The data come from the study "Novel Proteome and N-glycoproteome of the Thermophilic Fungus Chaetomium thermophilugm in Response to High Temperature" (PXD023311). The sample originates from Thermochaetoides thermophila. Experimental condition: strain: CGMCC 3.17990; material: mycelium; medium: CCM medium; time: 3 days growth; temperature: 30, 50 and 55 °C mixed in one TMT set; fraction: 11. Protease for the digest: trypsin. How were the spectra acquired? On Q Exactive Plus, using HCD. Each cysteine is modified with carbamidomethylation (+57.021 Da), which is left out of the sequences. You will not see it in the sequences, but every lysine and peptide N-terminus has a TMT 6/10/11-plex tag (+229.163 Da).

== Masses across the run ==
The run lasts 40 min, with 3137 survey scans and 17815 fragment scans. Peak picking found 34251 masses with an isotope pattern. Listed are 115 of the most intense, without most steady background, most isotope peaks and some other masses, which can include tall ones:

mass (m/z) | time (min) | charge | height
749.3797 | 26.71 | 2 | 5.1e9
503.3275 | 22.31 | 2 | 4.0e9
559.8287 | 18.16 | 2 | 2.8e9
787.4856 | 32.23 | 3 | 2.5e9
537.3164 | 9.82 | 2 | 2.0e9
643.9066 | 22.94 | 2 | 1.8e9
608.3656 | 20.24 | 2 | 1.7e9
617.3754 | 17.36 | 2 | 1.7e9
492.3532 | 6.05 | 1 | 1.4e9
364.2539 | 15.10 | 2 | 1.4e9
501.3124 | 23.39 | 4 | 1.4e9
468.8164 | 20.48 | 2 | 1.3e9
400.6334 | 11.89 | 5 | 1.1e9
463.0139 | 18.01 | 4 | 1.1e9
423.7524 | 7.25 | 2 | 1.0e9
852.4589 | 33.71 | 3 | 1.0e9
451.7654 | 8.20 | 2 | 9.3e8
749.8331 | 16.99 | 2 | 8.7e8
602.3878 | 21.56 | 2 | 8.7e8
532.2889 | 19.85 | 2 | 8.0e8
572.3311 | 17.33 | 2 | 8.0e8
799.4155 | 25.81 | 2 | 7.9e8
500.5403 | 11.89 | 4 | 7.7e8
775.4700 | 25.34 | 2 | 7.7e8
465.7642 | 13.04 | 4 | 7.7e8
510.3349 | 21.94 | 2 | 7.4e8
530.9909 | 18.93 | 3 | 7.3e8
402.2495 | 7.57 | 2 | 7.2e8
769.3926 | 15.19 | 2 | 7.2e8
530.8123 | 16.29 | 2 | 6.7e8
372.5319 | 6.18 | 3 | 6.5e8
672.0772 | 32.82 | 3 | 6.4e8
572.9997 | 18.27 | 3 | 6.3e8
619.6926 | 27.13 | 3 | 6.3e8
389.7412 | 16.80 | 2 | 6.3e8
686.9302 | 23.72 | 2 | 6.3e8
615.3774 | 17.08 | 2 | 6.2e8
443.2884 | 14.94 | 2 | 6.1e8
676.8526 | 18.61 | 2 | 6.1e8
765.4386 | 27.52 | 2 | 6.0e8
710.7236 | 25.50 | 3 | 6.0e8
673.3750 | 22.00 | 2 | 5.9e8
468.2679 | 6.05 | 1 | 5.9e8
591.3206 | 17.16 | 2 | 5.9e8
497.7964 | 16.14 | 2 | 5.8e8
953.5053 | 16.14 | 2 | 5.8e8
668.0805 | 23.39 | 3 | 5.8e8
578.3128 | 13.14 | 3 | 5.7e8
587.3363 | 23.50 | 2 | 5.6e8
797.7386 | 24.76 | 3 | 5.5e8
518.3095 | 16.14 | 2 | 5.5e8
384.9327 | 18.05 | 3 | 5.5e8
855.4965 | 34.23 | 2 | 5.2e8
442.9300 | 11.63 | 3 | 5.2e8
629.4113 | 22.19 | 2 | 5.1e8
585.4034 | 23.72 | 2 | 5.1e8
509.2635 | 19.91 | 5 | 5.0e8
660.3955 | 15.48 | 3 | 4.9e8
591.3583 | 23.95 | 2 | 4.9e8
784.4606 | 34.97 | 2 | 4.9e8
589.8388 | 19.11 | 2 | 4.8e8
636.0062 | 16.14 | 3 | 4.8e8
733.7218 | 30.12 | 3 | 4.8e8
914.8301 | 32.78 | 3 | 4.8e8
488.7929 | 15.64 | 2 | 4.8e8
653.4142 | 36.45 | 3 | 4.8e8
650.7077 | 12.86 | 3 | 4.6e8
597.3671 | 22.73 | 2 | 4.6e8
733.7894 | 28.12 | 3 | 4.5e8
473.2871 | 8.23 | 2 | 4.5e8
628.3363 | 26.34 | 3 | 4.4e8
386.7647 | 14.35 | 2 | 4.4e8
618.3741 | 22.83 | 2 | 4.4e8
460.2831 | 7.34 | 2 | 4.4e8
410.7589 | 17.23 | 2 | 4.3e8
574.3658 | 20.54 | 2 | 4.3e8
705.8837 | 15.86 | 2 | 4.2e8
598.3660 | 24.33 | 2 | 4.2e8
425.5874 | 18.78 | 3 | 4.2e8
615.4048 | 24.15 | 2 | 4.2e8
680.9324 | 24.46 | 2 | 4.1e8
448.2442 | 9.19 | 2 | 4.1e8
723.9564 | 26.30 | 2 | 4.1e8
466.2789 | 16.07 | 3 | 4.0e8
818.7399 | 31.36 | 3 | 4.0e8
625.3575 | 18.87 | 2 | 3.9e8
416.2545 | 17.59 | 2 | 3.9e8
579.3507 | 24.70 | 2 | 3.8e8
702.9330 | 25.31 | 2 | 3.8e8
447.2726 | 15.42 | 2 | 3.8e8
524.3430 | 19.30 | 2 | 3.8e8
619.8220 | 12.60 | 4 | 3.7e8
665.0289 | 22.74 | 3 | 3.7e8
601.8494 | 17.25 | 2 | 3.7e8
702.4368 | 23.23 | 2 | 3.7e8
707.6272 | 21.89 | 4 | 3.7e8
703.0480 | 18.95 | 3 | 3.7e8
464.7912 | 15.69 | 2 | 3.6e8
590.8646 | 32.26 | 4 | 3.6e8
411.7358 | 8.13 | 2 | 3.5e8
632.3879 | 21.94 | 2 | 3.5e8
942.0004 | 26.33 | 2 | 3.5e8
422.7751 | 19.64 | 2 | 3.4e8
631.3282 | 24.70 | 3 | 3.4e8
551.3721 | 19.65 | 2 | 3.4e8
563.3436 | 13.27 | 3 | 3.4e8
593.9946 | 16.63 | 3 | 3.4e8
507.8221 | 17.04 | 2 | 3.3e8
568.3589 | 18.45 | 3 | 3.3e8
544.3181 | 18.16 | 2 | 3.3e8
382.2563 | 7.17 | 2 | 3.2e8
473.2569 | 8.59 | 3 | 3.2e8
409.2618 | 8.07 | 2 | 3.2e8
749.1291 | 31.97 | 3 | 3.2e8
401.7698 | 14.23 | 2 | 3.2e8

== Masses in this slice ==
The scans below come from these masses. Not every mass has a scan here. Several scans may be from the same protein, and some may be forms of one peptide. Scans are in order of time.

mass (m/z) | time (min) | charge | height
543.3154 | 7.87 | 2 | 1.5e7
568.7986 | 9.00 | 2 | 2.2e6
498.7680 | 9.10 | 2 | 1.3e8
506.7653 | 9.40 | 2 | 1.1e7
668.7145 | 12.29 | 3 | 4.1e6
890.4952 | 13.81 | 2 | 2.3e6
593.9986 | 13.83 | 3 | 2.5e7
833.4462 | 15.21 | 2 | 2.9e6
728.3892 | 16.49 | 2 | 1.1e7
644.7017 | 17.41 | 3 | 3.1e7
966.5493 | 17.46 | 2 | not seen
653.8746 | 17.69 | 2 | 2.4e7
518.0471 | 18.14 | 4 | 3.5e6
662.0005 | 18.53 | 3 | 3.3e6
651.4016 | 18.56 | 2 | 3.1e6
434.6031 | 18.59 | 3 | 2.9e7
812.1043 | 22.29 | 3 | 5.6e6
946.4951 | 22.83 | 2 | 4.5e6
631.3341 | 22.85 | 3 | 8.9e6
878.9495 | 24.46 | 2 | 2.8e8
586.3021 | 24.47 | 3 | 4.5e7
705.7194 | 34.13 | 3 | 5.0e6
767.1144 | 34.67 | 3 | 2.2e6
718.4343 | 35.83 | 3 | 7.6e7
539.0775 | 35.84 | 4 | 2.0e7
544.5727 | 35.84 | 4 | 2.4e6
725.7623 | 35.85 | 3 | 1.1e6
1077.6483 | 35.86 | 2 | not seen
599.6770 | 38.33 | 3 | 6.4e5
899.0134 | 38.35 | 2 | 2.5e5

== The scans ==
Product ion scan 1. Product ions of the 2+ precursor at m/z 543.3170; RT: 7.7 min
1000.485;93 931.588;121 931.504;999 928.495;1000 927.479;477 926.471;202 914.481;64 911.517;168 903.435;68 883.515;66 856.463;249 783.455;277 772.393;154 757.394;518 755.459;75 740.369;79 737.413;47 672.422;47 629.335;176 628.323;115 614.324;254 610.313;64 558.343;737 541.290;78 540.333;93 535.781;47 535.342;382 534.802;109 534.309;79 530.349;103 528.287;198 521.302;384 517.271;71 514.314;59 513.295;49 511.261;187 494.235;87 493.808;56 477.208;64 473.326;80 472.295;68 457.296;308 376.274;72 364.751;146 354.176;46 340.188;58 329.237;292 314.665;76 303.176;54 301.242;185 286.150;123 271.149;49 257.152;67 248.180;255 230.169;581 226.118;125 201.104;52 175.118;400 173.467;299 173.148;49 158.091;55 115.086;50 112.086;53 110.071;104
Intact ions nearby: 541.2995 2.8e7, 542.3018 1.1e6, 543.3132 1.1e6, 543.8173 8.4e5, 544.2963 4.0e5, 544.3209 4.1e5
Proposed peptides:
  VQTPQQR: 98%
Peak annotations: 175.118 = y1, 303.176 = y2, 528.287 = y4, 629.335 = y5, 757.394 = y6, 329.237 = b1, 457.296 = b2, 558.343 = b3, 783.455 = b5, 911.517 = b6, 158.091 = y1-17, 286.150 = y2-17, 511.261 = y4-17, 740.369 = y6-17, 540.333 = b3-18, 301.242 = a1, 530.349 = a3, 755.459 = a5, 883.515 = a6, 534.309 = prec-18(2+), 534.802 = prec-17(2+), 354.176 = int. PQQ, 112.086 = immonium R-17, 230.169 = cleaved tag

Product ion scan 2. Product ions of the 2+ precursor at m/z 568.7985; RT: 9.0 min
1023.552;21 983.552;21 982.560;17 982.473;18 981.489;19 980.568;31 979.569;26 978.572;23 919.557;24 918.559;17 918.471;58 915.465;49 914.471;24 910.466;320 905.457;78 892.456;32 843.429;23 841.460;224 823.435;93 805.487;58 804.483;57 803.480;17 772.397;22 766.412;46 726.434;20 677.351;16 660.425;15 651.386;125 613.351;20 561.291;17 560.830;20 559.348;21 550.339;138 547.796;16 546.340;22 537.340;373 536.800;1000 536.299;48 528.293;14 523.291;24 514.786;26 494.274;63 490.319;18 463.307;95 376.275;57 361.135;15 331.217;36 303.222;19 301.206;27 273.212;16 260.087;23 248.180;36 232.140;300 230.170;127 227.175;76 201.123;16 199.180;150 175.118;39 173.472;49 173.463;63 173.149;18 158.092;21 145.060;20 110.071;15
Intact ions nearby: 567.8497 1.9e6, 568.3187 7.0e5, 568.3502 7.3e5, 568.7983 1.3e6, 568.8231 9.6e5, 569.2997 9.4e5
Proposed peptides:
  AM[Oxidation]QTLN[Deamidated]GR: 70%
Peak annotations: 175.118 = y1, 232.140 = y2, 301.206 = b1, 677.351 = b4, 905.457 = b6, 158.092 = y1-17, 772.397 = y7-64, 613.351 = b4-64, 726.434 = b5-64, 841.460 = b6-64, 273.212 = a1, 536.800 = prec-64(2+), 230.170 = cleaved tag

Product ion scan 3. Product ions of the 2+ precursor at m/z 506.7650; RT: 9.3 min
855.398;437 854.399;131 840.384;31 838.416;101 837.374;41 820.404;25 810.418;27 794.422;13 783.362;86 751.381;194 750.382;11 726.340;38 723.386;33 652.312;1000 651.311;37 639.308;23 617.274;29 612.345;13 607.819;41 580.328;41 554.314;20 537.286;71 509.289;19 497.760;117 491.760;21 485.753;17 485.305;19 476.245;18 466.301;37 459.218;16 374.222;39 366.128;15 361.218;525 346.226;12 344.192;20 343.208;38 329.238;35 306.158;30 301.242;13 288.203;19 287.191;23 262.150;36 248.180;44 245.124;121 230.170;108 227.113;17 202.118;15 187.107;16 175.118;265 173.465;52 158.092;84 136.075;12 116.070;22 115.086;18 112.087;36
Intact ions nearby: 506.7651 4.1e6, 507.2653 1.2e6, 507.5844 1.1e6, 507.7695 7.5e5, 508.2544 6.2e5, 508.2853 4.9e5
Proposed peptides:
  GSYDVSR: 99%
Peak annotations: 175.118 = y1, 262.150 = y2, 361.218 = y3, 476.245 = y4, 639.308 = y5, 726.340 = y6, 287.191 = b1, 374.222 = b2, 537.286 = b3, 652.312 = b4, 751.381 = b5, 838.416 = b6, 158.092 = y1-17, 245.124 = y2-17, 343.208 = y3-18, 344.192 = y3-17, 459.218 = y4-17, 820.404 = b6-18, 346.226 = a2, 509.289 = a3, 723.386 = a5, 810.418 = a6, 497.760 = prec-18(2+), 187.107 = int. VS, 366.128 = int. SYD, 112.087 = immonium R-17, 136.075 = immonium Y, 230.170 = cleaved tag

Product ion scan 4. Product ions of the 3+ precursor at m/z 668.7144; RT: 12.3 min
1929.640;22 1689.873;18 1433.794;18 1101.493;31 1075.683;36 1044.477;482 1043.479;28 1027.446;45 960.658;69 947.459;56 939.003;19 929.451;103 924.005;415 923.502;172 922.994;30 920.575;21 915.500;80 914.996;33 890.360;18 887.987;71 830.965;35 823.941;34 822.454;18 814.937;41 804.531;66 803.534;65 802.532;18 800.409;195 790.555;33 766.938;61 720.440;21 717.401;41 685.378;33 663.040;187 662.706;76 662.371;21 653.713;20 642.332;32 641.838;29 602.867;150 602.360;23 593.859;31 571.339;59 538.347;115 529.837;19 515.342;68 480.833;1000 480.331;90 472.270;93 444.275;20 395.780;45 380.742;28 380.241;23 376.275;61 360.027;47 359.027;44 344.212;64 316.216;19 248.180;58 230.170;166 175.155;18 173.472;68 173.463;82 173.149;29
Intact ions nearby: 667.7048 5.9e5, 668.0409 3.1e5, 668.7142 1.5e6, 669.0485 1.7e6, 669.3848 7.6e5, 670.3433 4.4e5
Proposed peptides:
  NQVNDEDGLGKK: 99%
Peak annotations: 376.275 = y1, 790.555 = y3, 395.780 = y3(2+), 960.658 = y5, 480.833 = y5(2+), 1075.683 = y6, 538.347 = y6(2+), 602.867 = y7(2+), 1433.794 = y9, 717.401 = y9(2+), 766.938 = y10(2+), 830.965 = y11(2+), 344.212 = b1, 472.270 = b2, 571.339 = b3, 685.378 = b4, 800.409 = b5, 929.451 = b6, 1044.477 = b7, 1101.493 = b8, 814.937 = b11(2+), 529.837 = y6-17(2+), 593.859 = y7-18(2+), 822.454 = y11-17(2+), 1027.446 = b7-17, 316.216 = a1, 444.275 = a2, 662.706 = prec-18(3+), 663.040 = prec-17(3+), 230.170 = cleaved tag

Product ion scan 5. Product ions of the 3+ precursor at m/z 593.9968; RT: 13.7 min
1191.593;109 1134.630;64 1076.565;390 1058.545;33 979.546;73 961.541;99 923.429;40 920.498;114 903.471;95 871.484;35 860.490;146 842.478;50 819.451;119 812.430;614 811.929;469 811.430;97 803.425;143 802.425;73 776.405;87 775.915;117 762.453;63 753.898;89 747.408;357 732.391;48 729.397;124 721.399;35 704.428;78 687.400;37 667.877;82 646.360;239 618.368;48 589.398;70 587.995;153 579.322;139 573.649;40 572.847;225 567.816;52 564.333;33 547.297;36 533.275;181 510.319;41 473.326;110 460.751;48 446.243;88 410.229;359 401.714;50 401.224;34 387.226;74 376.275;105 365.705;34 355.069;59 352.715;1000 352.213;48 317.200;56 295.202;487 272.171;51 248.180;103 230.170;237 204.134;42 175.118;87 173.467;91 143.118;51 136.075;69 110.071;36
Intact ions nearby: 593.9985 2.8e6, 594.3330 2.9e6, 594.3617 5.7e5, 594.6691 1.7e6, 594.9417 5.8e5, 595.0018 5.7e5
Proposed peptides:
  SESITITN[Deamidated]DKGR: 99%
Peak annotations: 175.118 = y1, 589.398 = y3, 295.202 = y3(2+), 704.428 = y4, 352.715 = y4(2+), 819.451 = y5, 410.229 = y5(2+), 920.498 = y6, 460.751 = y6(2+), 1134.630 = y8, 567.816 = y8(2+), 667.877 = y10(2+), 732.391 = y11(2+), 317.200 = b1, 446.243 = b2, 533.275 = b3, 646.360 = b4, 747.408 = b5, 860.490 = b6, 961.541 = b7, 1076.565 = b8, 1191.593 = b9, 687.400 = y4-17, 802.425 = y5-17, 401.224 = y5-18(2+), 401.714 = y5-17(2+), 903.471 = y6-17, 729.397 = b5-18, 842.478 = b6-18, 1058.545 = b8-18, 618.368 = a4, 587.995 = prec-18(3+), 230.170 = cleaved tag

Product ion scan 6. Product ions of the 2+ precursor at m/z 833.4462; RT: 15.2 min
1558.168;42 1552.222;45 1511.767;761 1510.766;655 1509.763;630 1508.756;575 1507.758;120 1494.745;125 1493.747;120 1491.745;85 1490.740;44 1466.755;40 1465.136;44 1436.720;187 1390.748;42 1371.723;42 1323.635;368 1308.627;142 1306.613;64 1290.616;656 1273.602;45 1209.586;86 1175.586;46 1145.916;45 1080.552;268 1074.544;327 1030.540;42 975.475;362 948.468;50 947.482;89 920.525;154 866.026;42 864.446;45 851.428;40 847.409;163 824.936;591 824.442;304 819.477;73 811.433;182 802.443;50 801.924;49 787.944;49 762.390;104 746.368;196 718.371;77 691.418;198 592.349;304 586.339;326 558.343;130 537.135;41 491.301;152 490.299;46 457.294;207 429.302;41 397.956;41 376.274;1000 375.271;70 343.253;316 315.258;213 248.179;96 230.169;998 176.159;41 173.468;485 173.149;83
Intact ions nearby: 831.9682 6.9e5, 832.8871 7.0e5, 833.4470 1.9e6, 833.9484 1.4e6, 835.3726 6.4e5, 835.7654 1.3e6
Proposed peptides:
  LNECTQVTDK: 99%
Peak annotations: 376.274 = y1, 491.301 = y2, 592.349 = y3, 691.418 = y4, 819.477 = y5, 920.525 = y6, 1080.552 = y7, 1209.586 = y8, 1323.635 = y9, 343.253 = b1, 457.294 = b2, 586.339 = b3, 746.368 = b4, 847.409 = b5, 975.475 = b6, 1074.544 = b7, 1175.586 = b8, 1290.616 = b9, 802.443 = y5-17, 1306.613 = y9-17, 1273.602 = b9-17, 315.258 = a1, 429.302 = a2, 558.343 = a3, 718.371 = a4, 947.482 = a6, 824.442 = prec-18(2+), 824.936 = prec-17(2+), 230.169 = cleaved tag

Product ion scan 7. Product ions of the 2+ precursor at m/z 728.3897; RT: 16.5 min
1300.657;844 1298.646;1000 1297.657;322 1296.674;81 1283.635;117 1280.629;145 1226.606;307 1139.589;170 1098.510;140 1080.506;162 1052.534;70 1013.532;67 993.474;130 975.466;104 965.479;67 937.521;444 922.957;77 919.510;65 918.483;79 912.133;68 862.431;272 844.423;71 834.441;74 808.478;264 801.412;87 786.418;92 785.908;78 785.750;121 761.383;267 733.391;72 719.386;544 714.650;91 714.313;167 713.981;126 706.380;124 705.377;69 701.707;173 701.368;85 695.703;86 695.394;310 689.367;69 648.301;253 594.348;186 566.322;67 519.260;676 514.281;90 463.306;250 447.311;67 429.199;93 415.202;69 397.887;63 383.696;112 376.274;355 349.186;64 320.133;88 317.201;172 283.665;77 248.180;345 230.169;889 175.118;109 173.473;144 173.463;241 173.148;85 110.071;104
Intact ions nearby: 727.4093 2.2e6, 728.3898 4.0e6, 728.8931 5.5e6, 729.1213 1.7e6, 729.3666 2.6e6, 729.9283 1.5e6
Proposed peptides:
  SSDELTMSK: 99%
Peak annotations: 376.274 = y1, 463.306 = y2, 594.348 = y3, 695.394 = y4, 808.478 = y5, 937.521 = y6, 317.201 = b1, 519.260 = b3, 648.301 = b4, 761.383 = b5, 862.431 = b6, 993.474 = b7, 1080.506 = b8, 919.510 = y6-18, 844.423 = b6-18, 975.466 = b7-18, 733.391 = a5, 834.441 = a6, 965.479 = a7, 719.386 = prec-18(2+), 230.169 = cleaved tag

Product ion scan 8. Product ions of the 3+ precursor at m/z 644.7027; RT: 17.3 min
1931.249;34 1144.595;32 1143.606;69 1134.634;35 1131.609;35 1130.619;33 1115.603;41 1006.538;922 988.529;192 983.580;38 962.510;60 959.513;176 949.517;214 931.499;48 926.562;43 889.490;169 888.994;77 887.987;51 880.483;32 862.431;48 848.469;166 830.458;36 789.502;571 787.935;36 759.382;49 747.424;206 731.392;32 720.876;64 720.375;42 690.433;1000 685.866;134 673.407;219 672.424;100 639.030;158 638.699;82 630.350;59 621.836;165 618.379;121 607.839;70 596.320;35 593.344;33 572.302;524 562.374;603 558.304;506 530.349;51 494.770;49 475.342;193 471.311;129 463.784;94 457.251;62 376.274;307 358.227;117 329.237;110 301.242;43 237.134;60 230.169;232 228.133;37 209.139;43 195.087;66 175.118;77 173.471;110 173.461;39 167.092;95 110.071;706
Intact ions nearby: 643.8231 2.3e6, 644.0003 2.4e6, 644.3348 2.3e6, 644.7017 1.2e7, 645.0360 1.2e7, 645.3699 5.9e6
Proposed peptides:
  QIFETTGHVQSVK: 99%
Peak annotations: 376.274 = y1, 475.342 = y2, 562.374 = y3, 690.433 = y4, 789.502 = y5, 926.562 = y6, 463.784 = y6(2+), 983.580 = y7, 593.344 = y9(2+), 731.392 = y11(2+), 787.935 = y12(2+), 358.227 = b1, 471.311 = b2, 618.379 = b3, 747.424 = b4, 848.469 = b5, 949.517 = b6, 1006.538 = b7, 1143.606 = b8, 572.302 = b8(2+), 621.836 = b9(2+), 685.866 = b10(2+), 672.424 = y4-18, 673.407 = y4-17, 830.458 = b5-18, 931.499 = b6-18, 988.529 = b7-18, 720.375 = b11-18(2+), 1115.603 = a8, 638.699 = prec-18(3+), 639.030 = prec-17(3+), 167.092 = int. GH-28, 195.087 = int. GH, 209.139 = int. HV-28, 228.133 = int. VQ, 237.134 = int. HV, 110.071 = immonium H, 230.169 = cleaved tag, 720.876 = b11-18(2+)+i

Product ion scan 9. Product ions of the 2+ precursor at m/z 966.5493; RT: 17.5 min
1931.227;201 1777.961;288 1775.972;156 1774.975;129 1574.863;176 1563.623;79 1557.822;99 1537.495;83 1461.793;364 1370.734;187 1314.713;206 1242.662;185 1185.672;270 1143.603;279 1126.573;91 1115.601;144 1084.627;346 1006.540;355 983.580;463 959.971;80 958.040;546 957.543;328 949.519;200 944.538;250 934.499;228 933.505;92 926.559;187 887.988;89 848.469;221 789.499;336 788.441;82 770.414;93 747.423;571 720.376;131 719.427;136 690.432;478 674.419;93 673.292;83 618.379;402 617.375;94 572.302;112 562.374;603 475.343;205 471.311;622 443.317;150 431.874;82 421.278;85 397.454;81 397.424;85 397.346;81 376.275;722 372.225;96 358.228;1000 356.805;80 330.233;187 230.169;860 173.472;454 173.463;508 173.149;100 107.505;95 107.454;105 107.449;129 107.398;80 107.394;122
The same neutral mass as scan 8, in a different charge state and at about the same time. The peaks in common include scan 8's b8(2+), y1, y2, y3, y4, y5, y6 and y7.
Proposed peptides:
  QIFETTGHVQSVK: 99%
Peak annotations: 376.275 = y1, 475.343 = y2, 562.374 = y3, 690.432 = y4, 789.499 = y5, 926.559 = y6, 983.580 = y7, 1084.627 = y8, 1185.672 = y9, 1314.713 = y10, 1461.793 = y11, 1574.863 = y12, 358.228 = b1, 471.311 = b2, 618.379 = b3, 747.423 = b4, 848.469 = b5, 949.519 = b6, 1006.540 = b7, 1143.603 = b8, 572.302 = b8(2+), 1242.662 = b9, 1370.734 = b10, 1126.573 = b8-17, 720.376 = b11-18(2+), 330.233 = a1, 443.317 = a2, 719.427 = a4, 1115.601 = a8, 957.543 = prec-18(2+), 958.040 = prec-17(2+), 230.169 = cleaved tag

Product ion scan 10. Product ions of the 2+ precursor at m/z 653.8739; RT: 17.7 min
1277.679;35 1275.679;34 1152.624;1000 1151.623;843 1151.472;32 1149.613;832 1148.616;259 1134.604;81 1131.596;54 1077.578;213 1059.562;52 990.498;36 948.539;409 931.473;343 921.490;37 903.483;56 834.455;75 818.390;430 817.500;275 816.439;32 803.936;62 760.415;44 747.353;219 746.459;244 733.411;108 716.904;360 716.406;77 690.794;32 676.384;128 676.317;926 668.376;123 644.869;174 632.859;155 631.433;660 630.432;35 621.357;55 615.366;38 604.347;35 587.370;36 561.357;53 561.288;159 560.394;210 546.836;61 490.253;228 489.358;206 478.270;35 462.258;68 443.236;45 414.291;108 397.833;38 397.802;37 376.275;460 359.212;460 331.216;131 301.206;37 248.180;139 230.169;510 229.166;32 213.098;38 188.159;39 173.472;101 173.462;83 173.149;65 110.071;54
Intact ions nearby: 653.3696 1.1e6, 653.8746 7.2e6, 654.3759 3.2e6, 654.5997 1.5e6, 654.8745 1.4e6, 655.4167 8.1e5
Proposed peptides:
  EMADAALK: 99%
Peak annotations: 376.275 = y1, 489.358 = y2, 560.394 = y3, 631.433 = y4, 746.459 = y5, 817.500 = y6, 948.539 = y7, 359.212 = b1, 490.253 = b2, 561.288 = b3, 676.317 = b4, 747.353 = b5, 818.390 = b6, 931.473 = b7, 331.216 = a1, 462.258 = a2, 903.483 = a7, 644.869 = prec-18(2+), 230.169 = cleaved tag

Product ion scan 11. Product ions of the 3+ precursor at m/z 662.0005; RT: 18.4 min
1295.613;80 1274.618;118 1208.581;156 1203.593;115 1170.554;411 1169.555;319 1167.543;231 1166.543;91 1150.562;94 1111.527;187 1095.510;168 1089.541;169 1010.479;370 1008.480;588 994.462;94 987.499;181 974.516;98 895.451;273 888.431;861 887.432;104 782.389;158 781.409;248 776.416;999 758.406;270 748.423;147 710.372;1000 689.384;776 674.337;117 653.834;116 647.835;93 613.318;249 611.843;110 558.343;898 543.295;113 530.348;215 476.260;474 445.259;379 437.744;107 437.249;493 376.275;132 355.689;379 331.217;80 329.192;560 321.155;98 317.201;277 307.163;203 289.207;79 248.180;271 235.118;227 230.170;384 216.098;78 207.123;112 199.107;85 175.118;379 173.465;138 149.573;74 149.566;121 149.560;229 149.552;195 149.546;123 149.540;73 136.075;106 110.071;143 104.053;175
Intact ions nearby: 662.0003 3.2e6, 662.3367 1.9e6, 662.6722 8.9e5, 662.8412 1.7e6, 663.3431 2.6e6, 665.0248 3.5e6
Proposed peptides:
  TNIMSPTN[Deamidated]NAPHFPGR: 98%
Peak annotations: 175.118 = y1, 329.192 = y3, 476.260 = y4, 613.318 = y5, 307.163 = y5(2+), 710.372 = y6, 355.689 = y6(2+), 781.409 = y7, 895.451 = y8, 1010.479 = y9, 1111.527 = y10, 1208.581 = y11, 1295.613 = y12, 331.217 = b1, 445.259 = b2, 558.343 = b3, 689.384 = b4, 776.416 = b5, 974.516 = b7, 1089.541 = b8, 1203.593 = b9, 1274.618 = b10, 758.406 = b5-18, 530.348 = a3, 748.423 = a5, 199.107 = int. PT, 207.123 = int. PH-28, 235.118 = int. PH, 104.053 = immonium M, 110.071 = immonium H, 230.170 = cleaved tag

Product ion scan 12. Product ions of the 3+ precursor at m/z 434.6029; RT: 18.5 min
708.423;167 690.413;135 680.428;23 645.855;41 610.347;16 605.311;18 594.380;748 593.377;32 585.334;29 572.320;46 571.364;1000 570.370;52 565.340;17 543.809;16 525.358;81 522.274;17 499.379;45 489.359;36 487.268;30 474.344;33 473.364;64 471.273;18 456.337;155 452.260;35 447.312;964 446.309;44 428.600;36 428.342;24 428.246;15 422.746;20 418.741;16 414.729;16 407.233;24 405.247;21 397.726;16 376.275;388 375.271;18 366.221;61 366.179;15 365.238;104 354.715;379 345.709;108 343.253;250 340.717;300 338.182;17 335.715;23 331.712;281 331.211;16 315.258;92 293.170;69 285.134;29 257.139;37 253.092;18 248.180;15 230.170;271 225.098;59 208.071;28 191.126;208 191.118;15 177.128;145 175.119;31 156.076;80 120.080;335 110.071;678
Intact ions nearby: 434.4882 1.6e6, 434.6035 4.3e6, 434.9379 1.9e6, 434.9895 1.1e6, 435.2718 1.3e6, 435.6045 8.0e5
Proposed peptides:
  IIN[Deamidated]HFAK: 99%
Peak annotations: 376.275 = y1, 447.312 = y2, 594.380 = y3, 366.221 = y4(2+), 343.253 = b1, 456.337 = b2, 571.364 = b3, 708.423 = b4, 354.715 = b4(2+), 428.246 = b5(2+), 690.413 = b4-18, 345.709 = b4-18(2+), 315.258 = a1, 428.342 = a2, 680.428 = a4, 428.600 = prec-18(3+), 225.098 = int. N[Deamidated]H-28, 253.092 = int. N[Deamidated]H, 257.139 = int. HF-28, 285.134 = int. HF, 366.179 = int. IN[Deamidated]H, 110.071 = immonium H, 120.080 = immonium F, 230.170 = cleaved tag

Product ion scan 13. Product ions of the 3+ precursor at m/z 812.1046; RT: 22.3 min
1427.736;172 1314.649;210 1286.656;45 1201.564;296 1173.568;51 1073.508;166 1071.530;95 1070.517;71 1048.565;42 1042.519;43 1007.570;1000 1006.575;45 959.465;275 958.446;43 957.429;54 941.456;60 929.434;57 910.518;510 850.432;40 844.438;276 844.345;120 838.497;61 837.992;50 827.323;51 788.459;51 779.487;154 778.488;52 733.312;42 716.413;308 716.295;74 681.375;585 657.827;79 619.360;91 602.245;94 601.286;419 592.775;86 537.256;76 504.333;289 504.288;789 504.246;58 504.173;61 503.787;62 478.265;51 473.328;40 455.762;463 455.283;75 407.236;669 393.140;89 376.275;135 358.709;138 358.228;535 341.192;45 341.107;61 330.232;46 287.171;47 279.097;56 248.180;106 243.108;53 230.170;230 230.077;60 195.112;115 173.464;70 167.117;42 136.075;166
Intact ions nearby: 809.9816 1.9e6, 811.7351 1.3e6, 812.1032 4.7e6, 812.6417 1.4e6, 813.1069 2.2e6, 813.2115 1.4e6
Proposed peptides:
  QPPEYDNQLLPPPPDQK: 99%
Peak annotations: 376.275 = y1, 504.333 = y2, 619.360 = y3, 716.413 = y4, 358.709 = y4(2+), 407.236 = y5(2+), 910.518 = y6, 455.762 = y6(2+), 1007.570 = y7, 504.288 = y7(2+), 358.228 = b1, 455.283 = b2, 681.375 = b4, 844.438 = b5, 959.465 = b6, 1073.508 = b7, 1201.564 = b8, 1314.649 = b9, 1427.736 = b10, 941.456 = b6-18, 330.232 = a1, 1173.568 = a8, 1286.656 = a9, 167.117 = int. PP-28, 195.112 = int. PP, 230.077 = int. DN, 243.108 = int. NQ, 279.097 = int. YD, 393.140 = int. YDN, 504.246 = int. PPPPD, 602.245 = int. PPEYD, 136.075 = immonium Y, 230.170 = cleaved tag

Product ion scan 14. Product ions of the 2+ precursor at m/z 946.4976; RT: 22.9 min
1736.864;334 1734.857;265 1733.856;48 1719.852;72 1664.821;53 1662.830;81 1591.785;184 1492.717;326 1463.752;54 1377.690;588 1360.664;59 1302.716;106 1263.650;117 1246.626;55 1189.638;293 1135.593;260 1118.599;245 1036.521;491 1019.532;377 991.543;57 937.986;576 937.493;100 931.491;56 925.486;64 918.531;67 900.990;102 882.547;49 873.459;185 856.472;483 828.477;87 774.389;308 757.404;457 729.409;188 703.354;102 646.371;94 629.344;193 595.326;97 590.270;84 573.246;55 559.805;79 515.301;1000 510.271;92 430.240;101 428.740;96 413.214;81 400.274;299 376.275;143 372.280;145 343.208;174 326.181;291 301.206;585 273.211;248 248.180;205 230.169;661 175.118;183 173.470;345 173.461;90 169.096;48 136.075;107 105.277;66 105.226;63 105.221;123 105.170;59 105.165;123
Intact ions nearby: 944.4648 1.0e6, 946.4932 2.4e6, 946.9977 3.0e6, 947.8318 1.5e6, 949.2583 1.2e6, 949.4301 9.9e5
Proposed peptides:
  AVDNQVYVALCSPAR: 99%
Peak annotations: 175.118 = y1, 343.208 = y3, 430.240 = y4, 590.270 = y5, 703.354 = y6, 774.389 = y7, 873.459 = y8, 1036.521 = y9, 1135.593 = y10, 1263.650 = y11, 1377.690 = y12, 1492.717 = y13, 1591.785 = y14, 301.206 = b1, 400.274 = b2, 515.301 = b3, 629.344 = b4, 757.404 = b5, 856.472 = b6, 1019.532 = b7, 1118.599 = b8, 1189.638 = b9, 1302.716 = b10, 326.181 = y3-17, 413.214 = y4-17, 573.246 = y5-17, 1246.626 = y11-17, 1360.664 = y12-17, 273.211 = a1, 372.280 = a2, 729.409 = a5, 828.477 = a6, 991.543 = a7, 937.493 = prec-18(2+), 937.986 = prec-17(2+), 169.096 = int. PA, 136.075 = immonium Y, 230.169 = cleaved tag

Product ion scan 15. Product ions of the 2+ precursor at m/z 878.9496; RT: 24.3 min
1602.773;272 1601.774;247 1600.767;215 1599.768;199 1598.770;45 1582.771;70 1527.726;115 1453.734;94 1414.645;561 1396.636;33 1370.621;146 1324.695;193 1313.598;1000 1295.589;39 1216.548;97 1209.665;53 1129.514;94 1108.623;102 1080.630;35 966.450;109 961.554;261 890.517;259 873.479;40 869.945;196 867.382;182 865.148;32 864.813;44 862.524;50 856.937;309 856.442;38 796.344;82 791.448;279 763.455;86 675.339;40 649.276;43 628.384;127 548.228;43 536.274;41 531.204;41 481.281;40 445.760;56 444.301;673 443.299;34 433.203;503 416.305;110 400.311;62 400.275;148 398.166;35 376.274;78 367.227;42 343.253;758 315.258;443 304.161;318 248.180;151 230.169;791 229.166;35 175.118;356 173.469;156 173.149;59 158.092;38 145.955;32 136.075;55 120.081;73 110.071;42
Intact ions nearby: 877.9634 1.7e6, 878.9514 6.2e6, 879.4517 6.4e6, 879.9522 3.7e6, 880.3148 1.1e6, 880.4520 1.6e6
Proposed peptides:
  ITPSYVAFTDEER: 99%
Peak annotations: 175.118 = y1, 304.161 = y2, 433.203 = y3, 548.228 = y4, 649.276 = y5, 796.344 = y6, 867.382 = y7, 966.450 = y8, 1129.514 = y9, 1216.548 = y10, 1313.598 = y11, 1414.645 = y12, 343.253 = b1, 444.301 = b2, 628.384 = b4, 791.448 = b5, 890.517 = b6, 961.554 = b7, 1108.623 = b8, 1209.665 = b9, 1324.695 = b10, 1453.734 = b11, 1582.771 = b12, 158.092 = y1-17, 531.204 = y4-17, 1295.589 = y11-18, 1396.636 = y12-18, 315.258 = a1, 416.305 = a2, 763.455 = a5, 862.524 = a6, 1080.630 = a8, 869.945 = prec-18(2+), 120.081 = immonium F, 136.075 = immonium Y, 230.169 = cleaved tag

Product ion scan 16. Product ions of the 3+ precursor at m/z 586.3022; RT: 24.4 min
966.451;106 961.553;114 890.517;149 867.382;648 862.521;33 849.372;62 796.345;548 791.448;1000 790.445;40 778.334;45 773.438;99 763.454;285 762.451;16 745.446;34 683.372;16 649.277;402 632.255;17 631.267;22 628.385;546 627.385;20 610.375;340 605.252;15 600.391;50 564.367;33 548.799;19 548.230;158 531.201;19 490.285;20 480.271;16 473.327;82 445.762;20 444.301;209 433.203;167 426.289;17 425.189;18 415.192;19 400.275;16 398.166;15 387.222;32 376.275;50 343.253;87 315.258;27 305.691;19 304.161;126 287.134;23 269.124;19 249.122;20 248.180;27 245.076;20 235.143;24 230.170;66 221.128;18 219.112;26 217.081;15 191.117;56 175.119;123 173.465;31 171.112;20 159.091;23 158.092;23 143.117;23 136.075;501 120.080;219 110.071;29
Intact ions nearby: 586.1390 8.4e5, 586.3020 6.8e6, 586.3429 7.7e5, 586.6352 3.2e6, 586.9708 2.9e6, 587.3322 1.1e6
The same neutral mass as scan 15, in a different charge state and at about the same time. The peaks in common include that scan's y1, y2, y3, y4, y5, y6, y7 and y8.
Proposed peptides:
  ITPSYVAFTDEER: 99%
Peak annotations: 175.119 = y1, 304.161 = y2, 433.203 = y3, 548.230 = y4, 649.277 = y5, 796.345 = y6, 867.382 = y7, 966.451 = y8, 343.253 = b1, 444.301 = b2, 628.385 = b4, 791.448 = b5, 890.517 = b6, 961.553 = b7, 158.092 = y1-17, 287.134 = y2-17, 415.192 = y3-18, 531.201 = y4-17, 631.267 = y5-18, 632.255 = y5-17, 778.334 = y6-18, 849.372 = y7-18, 425.189 = y7-18(2+), 426.289 = b2-18, 610.375 = b4-18, 773.438 = b5-18, 315.258 = a1, 600.391 = a4, 763.454 = a5, 862.521 = a6, 143.117 = int. VA-28, 171.112 = int. VA, 191.117 = int. AF-28, 217.081 = int. TD, 219.112 = int. AF, 221.128 = int. FT-28, 245.076 = int. DE, 249.122 = int. FT, 120.080 = immonium F, 136.075 = immonium Y, 230.170 = cleaved tag

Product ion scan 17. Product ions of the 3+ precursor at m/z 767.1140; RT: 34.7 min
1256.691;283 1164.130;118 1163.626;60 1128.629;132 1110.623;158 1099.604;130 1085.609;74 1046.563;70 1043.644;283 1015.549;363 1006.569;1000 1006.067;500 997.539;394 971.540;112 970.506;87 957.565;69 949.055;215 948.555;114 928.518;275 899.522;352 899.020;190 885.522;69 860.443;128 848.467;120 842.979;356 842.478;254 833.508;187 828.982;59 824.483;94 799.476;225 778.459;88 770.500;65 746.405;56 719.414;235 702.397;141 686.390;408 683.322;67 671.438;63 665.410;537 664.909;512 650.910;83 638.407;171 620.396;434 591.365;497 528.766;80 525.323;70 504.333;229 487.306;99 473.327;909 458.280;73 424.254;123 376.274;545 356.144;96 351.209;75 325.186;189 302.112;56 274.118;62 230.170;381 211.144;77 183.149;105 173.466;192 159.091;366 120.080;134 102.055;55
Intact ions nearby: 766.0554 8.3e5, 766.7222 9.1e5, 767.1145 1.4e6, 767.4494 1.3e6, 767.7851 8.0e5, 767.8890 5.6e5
Proposed peptides:
  IDIDLESIQPLNVFPK: 99%
Peak annotations: 376.274 = y1, 473.327 = y2, 620.396 = y3, 833.508 = y5, 1043.644 = y7, 458.280 = b2, 686.390 = b4, 799.476 = b5, 928.518 = b6, 1015.549 = b7, 1128.629 = b8, 1256.691 = b9, 997.539 = b7-18, 1110.623 = b8-18, 325.186 = int. PLN, 424.254 = int. PLNV, 102.055 = immonium E, 120.080 = immonium F, 230.170 = cleaved tag

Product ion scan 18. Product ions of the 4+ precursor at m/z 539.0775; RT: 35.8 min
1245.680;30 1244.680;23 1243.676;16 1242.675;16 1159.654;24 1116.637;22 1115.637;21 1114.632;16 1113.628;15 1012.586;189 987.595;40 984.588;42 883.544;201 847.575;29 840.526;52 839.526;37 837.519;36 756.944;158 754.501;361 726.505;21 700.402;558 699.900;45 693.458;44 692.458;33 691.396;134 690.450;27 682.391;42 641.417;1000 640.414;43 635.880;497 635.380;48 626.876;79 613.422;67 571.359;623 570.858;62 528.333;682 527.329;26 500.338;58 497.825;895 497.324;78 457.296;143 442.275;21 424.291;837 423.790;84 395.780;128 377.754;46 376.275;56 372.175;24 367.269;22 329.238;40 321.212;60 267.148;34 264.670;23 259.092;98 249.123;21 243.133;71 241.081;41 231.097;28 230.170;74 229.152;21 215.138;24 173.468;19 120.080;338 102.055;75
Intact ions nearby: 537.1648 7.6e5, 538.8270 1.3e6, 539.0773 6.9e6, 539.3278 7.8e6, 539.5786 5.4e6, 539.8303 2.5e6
Proposed peptides:
  VQALIEEFFGGKK: 99%
Peak annotations: 376.275 = y1, 367.269 = y2(2+), 395.780 = y3(2+), 847.575 = y4, 424.291 = y4(2+), 497.825 = y5(2+), 571.359 = y6(2+), 635.880 = y7(2+), 700.402 = y8(2+), 756.944 = y9(2+), 329.238 = b1, 457.296 = b2, 528.333 = b3, 641.417 = b4, 754.501 = b5, 883.544 = b6, 1012.586 = b7, 1159.654 = b8, 626.876 = y7-18(2+), 691.396 = y8-18(2+), 500.338 = a3, 613.422 = a4, 726.505 = a5, 984.588 = a7, 215.138 = int. IE-28, 231.097 = int. EE-28, 241.081 = int. EE-18, 243.133 = int. IE, 259.092 = int. EE, 372.175 = int. IEE, 102.055 = immonium E, 120.080 = immonium F, 230.170 = cleaved tag

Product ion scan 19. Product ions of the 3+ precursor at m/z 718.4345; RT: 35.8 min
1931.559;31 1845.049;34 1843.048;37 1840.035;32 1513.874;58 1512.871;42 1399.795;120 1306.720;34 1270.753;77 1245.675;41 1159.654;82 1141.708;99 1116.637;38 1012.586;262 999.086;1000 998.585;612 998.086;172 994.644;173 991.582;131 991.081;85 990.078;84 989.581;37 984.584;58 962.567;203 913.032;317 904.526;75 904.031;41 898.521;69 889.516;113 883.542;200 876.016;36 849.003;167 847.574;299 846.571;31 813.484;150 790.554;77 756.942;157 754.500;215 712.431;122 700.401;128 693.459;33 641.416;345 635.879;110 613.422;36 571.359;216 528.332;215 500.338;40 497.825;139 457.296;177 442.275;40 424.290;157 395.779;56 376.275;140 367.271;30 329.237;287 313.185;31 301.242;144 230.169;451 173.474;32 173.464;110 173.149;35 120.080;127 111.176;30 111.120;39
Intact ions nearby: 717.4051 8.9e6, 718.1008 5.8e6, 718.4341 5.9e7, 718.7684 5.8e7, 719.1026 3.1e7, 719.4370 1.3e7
Same neutral mass as scan 18, at another charge and at about the same time. The peaks in common include that scan's y3(2+), y4, y4(2+), y5(2+), y6(2+), y7(2+), y8(2+) and y9(2+).
Proposed peptides:
  VQALIEEFFGGKK: 99%
Peak annotations: 376.275 = y1, 367.271 = y2(2+), 790.554 = y3, 395.779 = y3(2+), 847.574 = y4, 424.290 = y4(2+), 994.644 = y5, 497.825 = y5(2+), 1141.708 = y6, 571.359 = y6(2+), 1270.753 = y7, 635.879 = y7(2+), 1399.795 = y8, 700.401 = y8(2+), 1512.871 = y9, 756.942 = y9(2+), 813.484 = y10(2+), 849.003 = y11(2+), 913.032 = y12(2+), 329.237 = b1, 457.296 = b2, 528.332 = b3, 641.416 = b4, 754.500 = b5, 883.542 = b6, 1012.586 = b7, 1159.654 = b8, 1306.720 = b9, 889.516 = b12(2+), 904.031 = y12-18(2+), 904.526 = y12-17(2+), 301.242 = a1, 500.338 = a3, 613.422 = a4, 984.584 = a7, 712.431 = prec-18(3+), 313.185 = int. QAL, 120.080 = immonium F, 230.169 = cleaved tag, 1513.874 = y9+i

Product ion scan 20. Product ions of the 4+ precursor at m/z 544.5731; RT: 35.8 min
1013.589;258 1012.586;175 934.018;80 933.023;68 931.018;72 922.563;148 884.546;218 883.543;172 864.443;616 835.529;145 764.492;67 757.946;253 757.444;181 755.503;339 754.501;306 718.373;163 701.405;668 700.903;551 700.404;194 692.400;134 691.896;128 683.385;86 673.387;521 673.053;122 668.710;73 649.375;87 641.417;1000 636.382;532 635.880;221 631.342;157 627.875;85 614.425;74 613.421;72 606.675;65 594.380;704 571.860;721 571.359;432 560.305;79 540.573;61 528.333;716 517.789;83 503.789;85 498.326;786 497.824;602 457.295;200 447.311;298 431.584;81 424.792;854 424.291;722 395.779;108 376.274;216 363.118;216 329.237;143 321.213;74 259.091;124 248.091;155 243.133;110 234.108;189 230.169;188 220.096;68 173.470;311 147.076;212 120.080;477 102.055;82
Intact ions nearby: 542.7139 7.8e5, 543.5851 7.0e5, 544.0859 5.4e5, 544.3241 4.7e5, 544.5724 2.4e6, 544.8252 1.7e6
Compared with scan 19, this peptide measures about 21.98 Da heavier. Shared peaks include scan 19's b4, b5, y1, y3(2+), y4(2+), y5(2+), y6(2+) and y7(2+).
Proposed peptides:
  VQALIEEFFGGKK with a sodium ion in place of a proton (+21.982 Da); the site is not settled: 90%
Peak annotations: 376.274 = y1, 395.779 = y3(2+), 424.291 = y4(2+), 497.824 = y5(2+), 571.359 = y6(2+), 635.880 = y7(2+), 329.237 = b1, 457.295 = b2, 528.333 = b3, 641.417 = b4, 754.501 = b5, 613.421 = a4, 102.055 = immonium E, 120.080 = immonium F, 230.169 = cleaved tag

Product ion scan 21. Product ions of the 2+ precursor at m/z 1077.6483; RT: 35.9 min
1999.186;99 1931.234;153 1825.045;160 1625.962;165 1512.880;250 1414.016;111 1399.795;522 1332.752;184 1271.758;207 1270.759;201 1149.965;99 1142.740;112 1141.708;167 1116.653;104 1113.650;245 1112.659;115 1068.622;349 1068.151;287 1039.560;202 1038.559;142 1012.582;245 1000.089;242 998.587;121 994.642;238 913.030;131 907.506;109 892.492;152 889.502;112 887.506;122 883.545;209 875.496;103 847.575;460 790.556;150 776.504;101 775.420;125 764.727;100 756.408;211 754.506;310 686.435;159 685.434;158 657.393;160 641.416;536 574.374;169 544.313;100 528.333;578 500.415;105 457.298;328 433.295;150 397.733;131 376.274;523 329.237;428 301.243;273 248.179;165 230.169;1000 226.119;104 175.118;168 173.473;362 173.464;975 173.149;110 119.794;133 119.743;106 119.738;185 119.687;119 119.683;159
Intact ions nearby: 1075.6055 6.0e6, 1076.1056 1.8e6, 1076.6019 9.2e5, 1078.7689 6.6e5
Proposed peptides:
  VQALIEEFFGGKK at M+1: 99%
Peak annotations: 376.274 = y1, 790.556 = y3, 847.575 = y4, 994.642 = y5, 1141.708 = y6, 1270.759 = y7, 1399.795 = y8, 1512.880 = y9, 1625.962 = y10, 1825.045 = y12, 913.030 = y12(2+), 329.237 = b1, 457.298 = b2, 528.333 = b3, 641.416 = b4, 754.506 = b5, 883.545 = b6, 1012.582 = b7, 889.502 = b12(2+), 301.243 = a1, 1068.151 = prec-18(2+), 1068.622 = prec-17(2+), 230.169 = cleaved tag, 1271.758 = y7+i

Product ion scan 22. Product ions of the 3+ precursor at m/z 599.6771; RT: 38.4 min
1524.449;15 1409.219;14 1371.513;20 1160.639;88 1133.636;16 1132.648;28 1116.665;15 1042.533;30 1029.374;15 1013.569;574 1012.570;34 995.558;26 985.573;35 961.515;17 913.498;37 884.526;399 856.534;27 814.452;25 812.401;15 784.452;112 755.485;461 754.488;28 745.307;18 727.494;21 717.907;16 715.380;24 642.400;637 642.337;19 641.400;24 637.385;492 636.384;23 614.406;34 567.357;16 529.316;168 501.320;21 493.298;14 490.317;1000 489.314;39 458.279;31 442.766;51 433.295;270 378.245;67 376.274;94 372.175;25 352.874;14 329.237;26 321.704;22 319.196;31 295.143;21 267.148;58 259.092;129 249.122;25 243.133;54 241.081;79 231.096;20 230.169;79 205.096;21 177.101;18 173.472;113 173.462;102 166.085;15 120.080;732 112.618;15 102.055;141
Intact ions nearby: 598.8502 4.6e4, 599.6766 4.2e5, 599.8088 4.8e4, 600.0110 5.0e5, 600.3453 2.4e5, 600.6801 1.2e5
Proposed peptides:
  VQ[Deamidated]ALIEEFFGGK: 99%
Peak annotations: 376.274 = y1, 433.295 = y2, 490.317 = y3, 637.385 = y4, 319.196 = y4(2+), 784.452 = y5, 913.498 = y6, 1042.533 = y7, 329.237 = b1, 458.279 = b2, 529.316 = b3, 642.400 = b4, 755.485 = b5, 884.526 = b6, 1013.569 = b7, 1160.639 = b8, 995.558 = b7-18, 501.320 = a3, 614.406 = a4, 727.494 = a5, 856.534 = a6, 985.573 = a7, 1132.648 = a8, 177.101 = int. FG-28, 205.096 = int. FG, 231.096 = int. EE-28, 241.081 = int. EE-18, 243.133 = int. IE, 259.092 = int. EE, 267.148 = int. FF-28, 295.143 = int. FF, 372.175 = int. IEE, 102.055 = immonium E, 120.080 = immonium F, 230.169 = cleaved tag

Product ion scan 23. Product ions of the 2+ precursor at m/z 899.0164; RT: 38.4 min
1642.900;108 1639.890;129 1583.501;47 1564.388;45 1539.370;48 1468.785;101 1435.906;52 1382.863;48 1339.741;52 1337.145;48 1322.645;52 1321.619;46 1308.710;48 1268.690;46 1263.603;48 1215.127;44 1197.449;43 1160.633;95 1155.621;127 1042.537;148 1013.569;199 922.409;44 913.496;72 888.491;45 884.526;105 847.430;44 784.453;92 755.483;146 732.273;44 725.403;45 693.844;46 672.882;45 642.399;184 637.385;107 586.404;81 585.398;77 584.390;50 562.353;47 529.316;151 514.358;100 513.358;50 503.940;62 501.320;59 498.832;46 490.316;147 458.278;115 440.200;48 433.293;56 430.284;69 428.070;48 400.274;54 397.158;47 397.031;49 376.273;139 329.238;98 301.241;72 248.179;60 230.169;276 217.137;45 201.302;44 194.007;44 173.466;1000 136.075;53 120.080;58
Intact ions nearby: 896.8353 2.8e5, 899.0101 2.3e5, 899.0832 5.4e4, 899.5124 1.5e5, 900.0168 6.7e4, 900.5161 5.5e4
The same neutral mass as scan 22, in a different charge state and at about the same time. Recurring here: that scan's b8, y1, y2, y3, y4, y5, y6 and y7.
Proposed peptides:
  VQ[Deamidated]ALIEEFFGGK: 90%
Peak annotations: 376.273 = y1, 433.293 = y2, 490.316 = y3, 637.385 = y4, 784.453 = y5, 913.496 = y6, 1042.537 = y7, 1155.621 = y8, 1339.741 = y10, 1468.785 = y11, 329.238 = b1, 458.278 = b2, 529.316 = b3, 642.399 = b4, 755.483 = b5, 884.526 = b6, 1013.569 = b7, 1160.633 = b8, 301.241 = a1, 430.284 = a2, 501.320 = a3, 120.080 = immonium F, 230.169 = cleaved tag

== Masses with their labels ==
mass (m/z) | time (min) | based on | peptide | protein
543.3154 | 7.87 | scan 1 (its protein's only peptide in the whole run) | VQTPQQR | Stress-associated endoplasmic reticulum protein (G0S7I9) (rests on one peptide)
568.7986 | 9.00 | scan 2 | AM[Oxidation]QTLN[Deamidated]GR (uncertain) | Putative polyadenylated RNA protein (G0SFK3), if the peptide is right
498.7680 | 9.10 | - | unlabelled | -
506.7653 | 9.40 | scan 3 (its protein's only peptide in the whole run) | GSYDVSR | Uncharacterized protein (G0S5V6) (rests on one peptide)
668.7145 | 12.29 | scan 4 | NQVNDEDGLGKK | Endoplasmic reticulum chaperone BiP (G0S916)
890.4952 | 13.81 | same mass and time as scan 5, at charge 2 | SESITITN[Deamidated]DKGR | Endoplasmic reticulum chaperone BiP (G0S916)
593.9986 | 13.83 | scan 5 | SESITITN[Deamidated]DKGR | Endoplasmic reticulum chaperone BiP (G0S916)
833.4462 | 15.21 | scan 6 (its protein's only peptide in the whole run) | LNECTQVTDK | Uncharacterized protein (G0SH65) (rests on one peptide)
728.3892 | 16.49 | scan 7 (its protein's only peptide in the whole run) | SSDELTMSK | Uncharacterized protein (G0SDQ3) (rests on one peptide)
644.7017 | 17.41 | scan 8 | QIFETTGHVQSVK | Putative polyadenylated RNA protein (G0SFK3)
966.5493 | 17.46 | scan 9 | QIFETTGHVQSVK | Putative polyadenylated RNA protein (G0SFK3)
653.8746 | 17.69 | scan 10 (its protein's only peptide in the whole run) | EMADAALK | Valine--tRNA ligase, mitochondrial (G0S102) (rests on one peptide)
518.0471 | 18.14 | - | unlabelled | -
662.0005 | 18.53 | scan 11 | TNIMSPTN[Deamidated]NAPHFPGR | Putative polyadenylated RNA protein (G0SFK3)
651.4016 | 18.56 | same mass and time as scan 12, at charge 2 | IIN[Deamidated]HFAK | Endoplasmic reticulum chaperone BiP (G0S916)
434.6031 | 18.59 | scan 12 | IIN[Deamidated]HFAK | Endoplasmic reticulum chaperone BiP (G0S916)
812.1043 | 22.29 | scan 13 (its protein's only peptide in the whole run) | QPPEYDNQLLPPPPDQK | Vacuolar protein sorting-associated protein 26-like protein (G0S0E6) (rests on one peptide)
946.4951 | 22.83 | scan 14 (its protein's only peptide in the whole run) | AVDNQVYVALCSPAR | Hydrolase-like protein (G0SE61) (rests on one peptide)
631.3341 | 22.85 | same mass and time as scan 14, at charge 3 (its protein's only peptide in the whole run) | AVDNQVYVALCSPAR | Hydrolase-like protein (G0SE61) (rests on one peptide)
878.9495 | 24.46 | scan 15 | ITPSYVAFTDEER | Endoplasmic reticulum chaperone BiP (G0S916)
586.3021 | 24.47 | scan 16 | ITPSYVAFTDEER | Endoplasmic reticulum chaperone BiP (G0S916)
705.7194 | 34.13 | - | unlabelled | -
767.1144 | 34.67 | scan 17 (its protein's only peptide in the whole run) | IDIDLESIQPLNVFPK | Aspartyl-tRNA synthetase-like protein (G0SF50) (rests on one peptide)
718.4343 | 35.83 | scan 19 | VQALIEEFFGGKK | Endoplasmic reticulum chaperone BiP (G0S916)
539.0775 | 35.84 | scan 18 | VQALIEEFFGGKK | Endoplasmic reticulum chaperone BiP (G0S916)
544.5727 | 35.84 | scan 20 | VQALIEEFFGGKK with a sodium ion in place of a proton (+21.982 Da) (unlocalised) | Endoplasmic reticulum chaperone BiP (G0S916)
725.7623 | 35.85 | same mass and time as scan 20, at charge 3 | VQALIEEFFGGKK and a sodium ion in place of a proton (+21.982 Da), position not fixed by the fragments | Endoplasmic reticulum chaperone BiP (G0S916)
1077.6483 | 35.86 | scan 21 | VQALIEEFFGGKK at M+1 | Endoplasmic reticulum chaperone BiP (G0S916)
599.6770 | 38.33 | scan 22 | VQ[Deamidated]ALIEEFFGGK | Endoplasmic reticulum chaperone BiP (G0S916)
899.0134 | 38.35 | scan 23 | VQ[Deamidated]ALIEEFFGGK | Endoplasmic reticulum chaperone BiP (G0S916)

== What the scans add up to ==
- Scans 4, 5, 12, 15, 16, 18, 19, 20, 21, 22 and 23: 6 peptides of Endoplasmic reticulum chaperone BiP (CTHT_0044200, G0S916, Chaetomium thermophilum). These scans cover residues 73-85, 272-278, 381-393, 531-542 and 584-595 of its 664 residues.
- Scans 8, 9 and 11: 2 peptides of Putative polyadenylated RNA protein (CTHT_0071140, G0SFK3, Chaetomium thermophilum). These scans cover residues 69-84 and 111-123 of its 485 residues. Scan 2 may belong here too.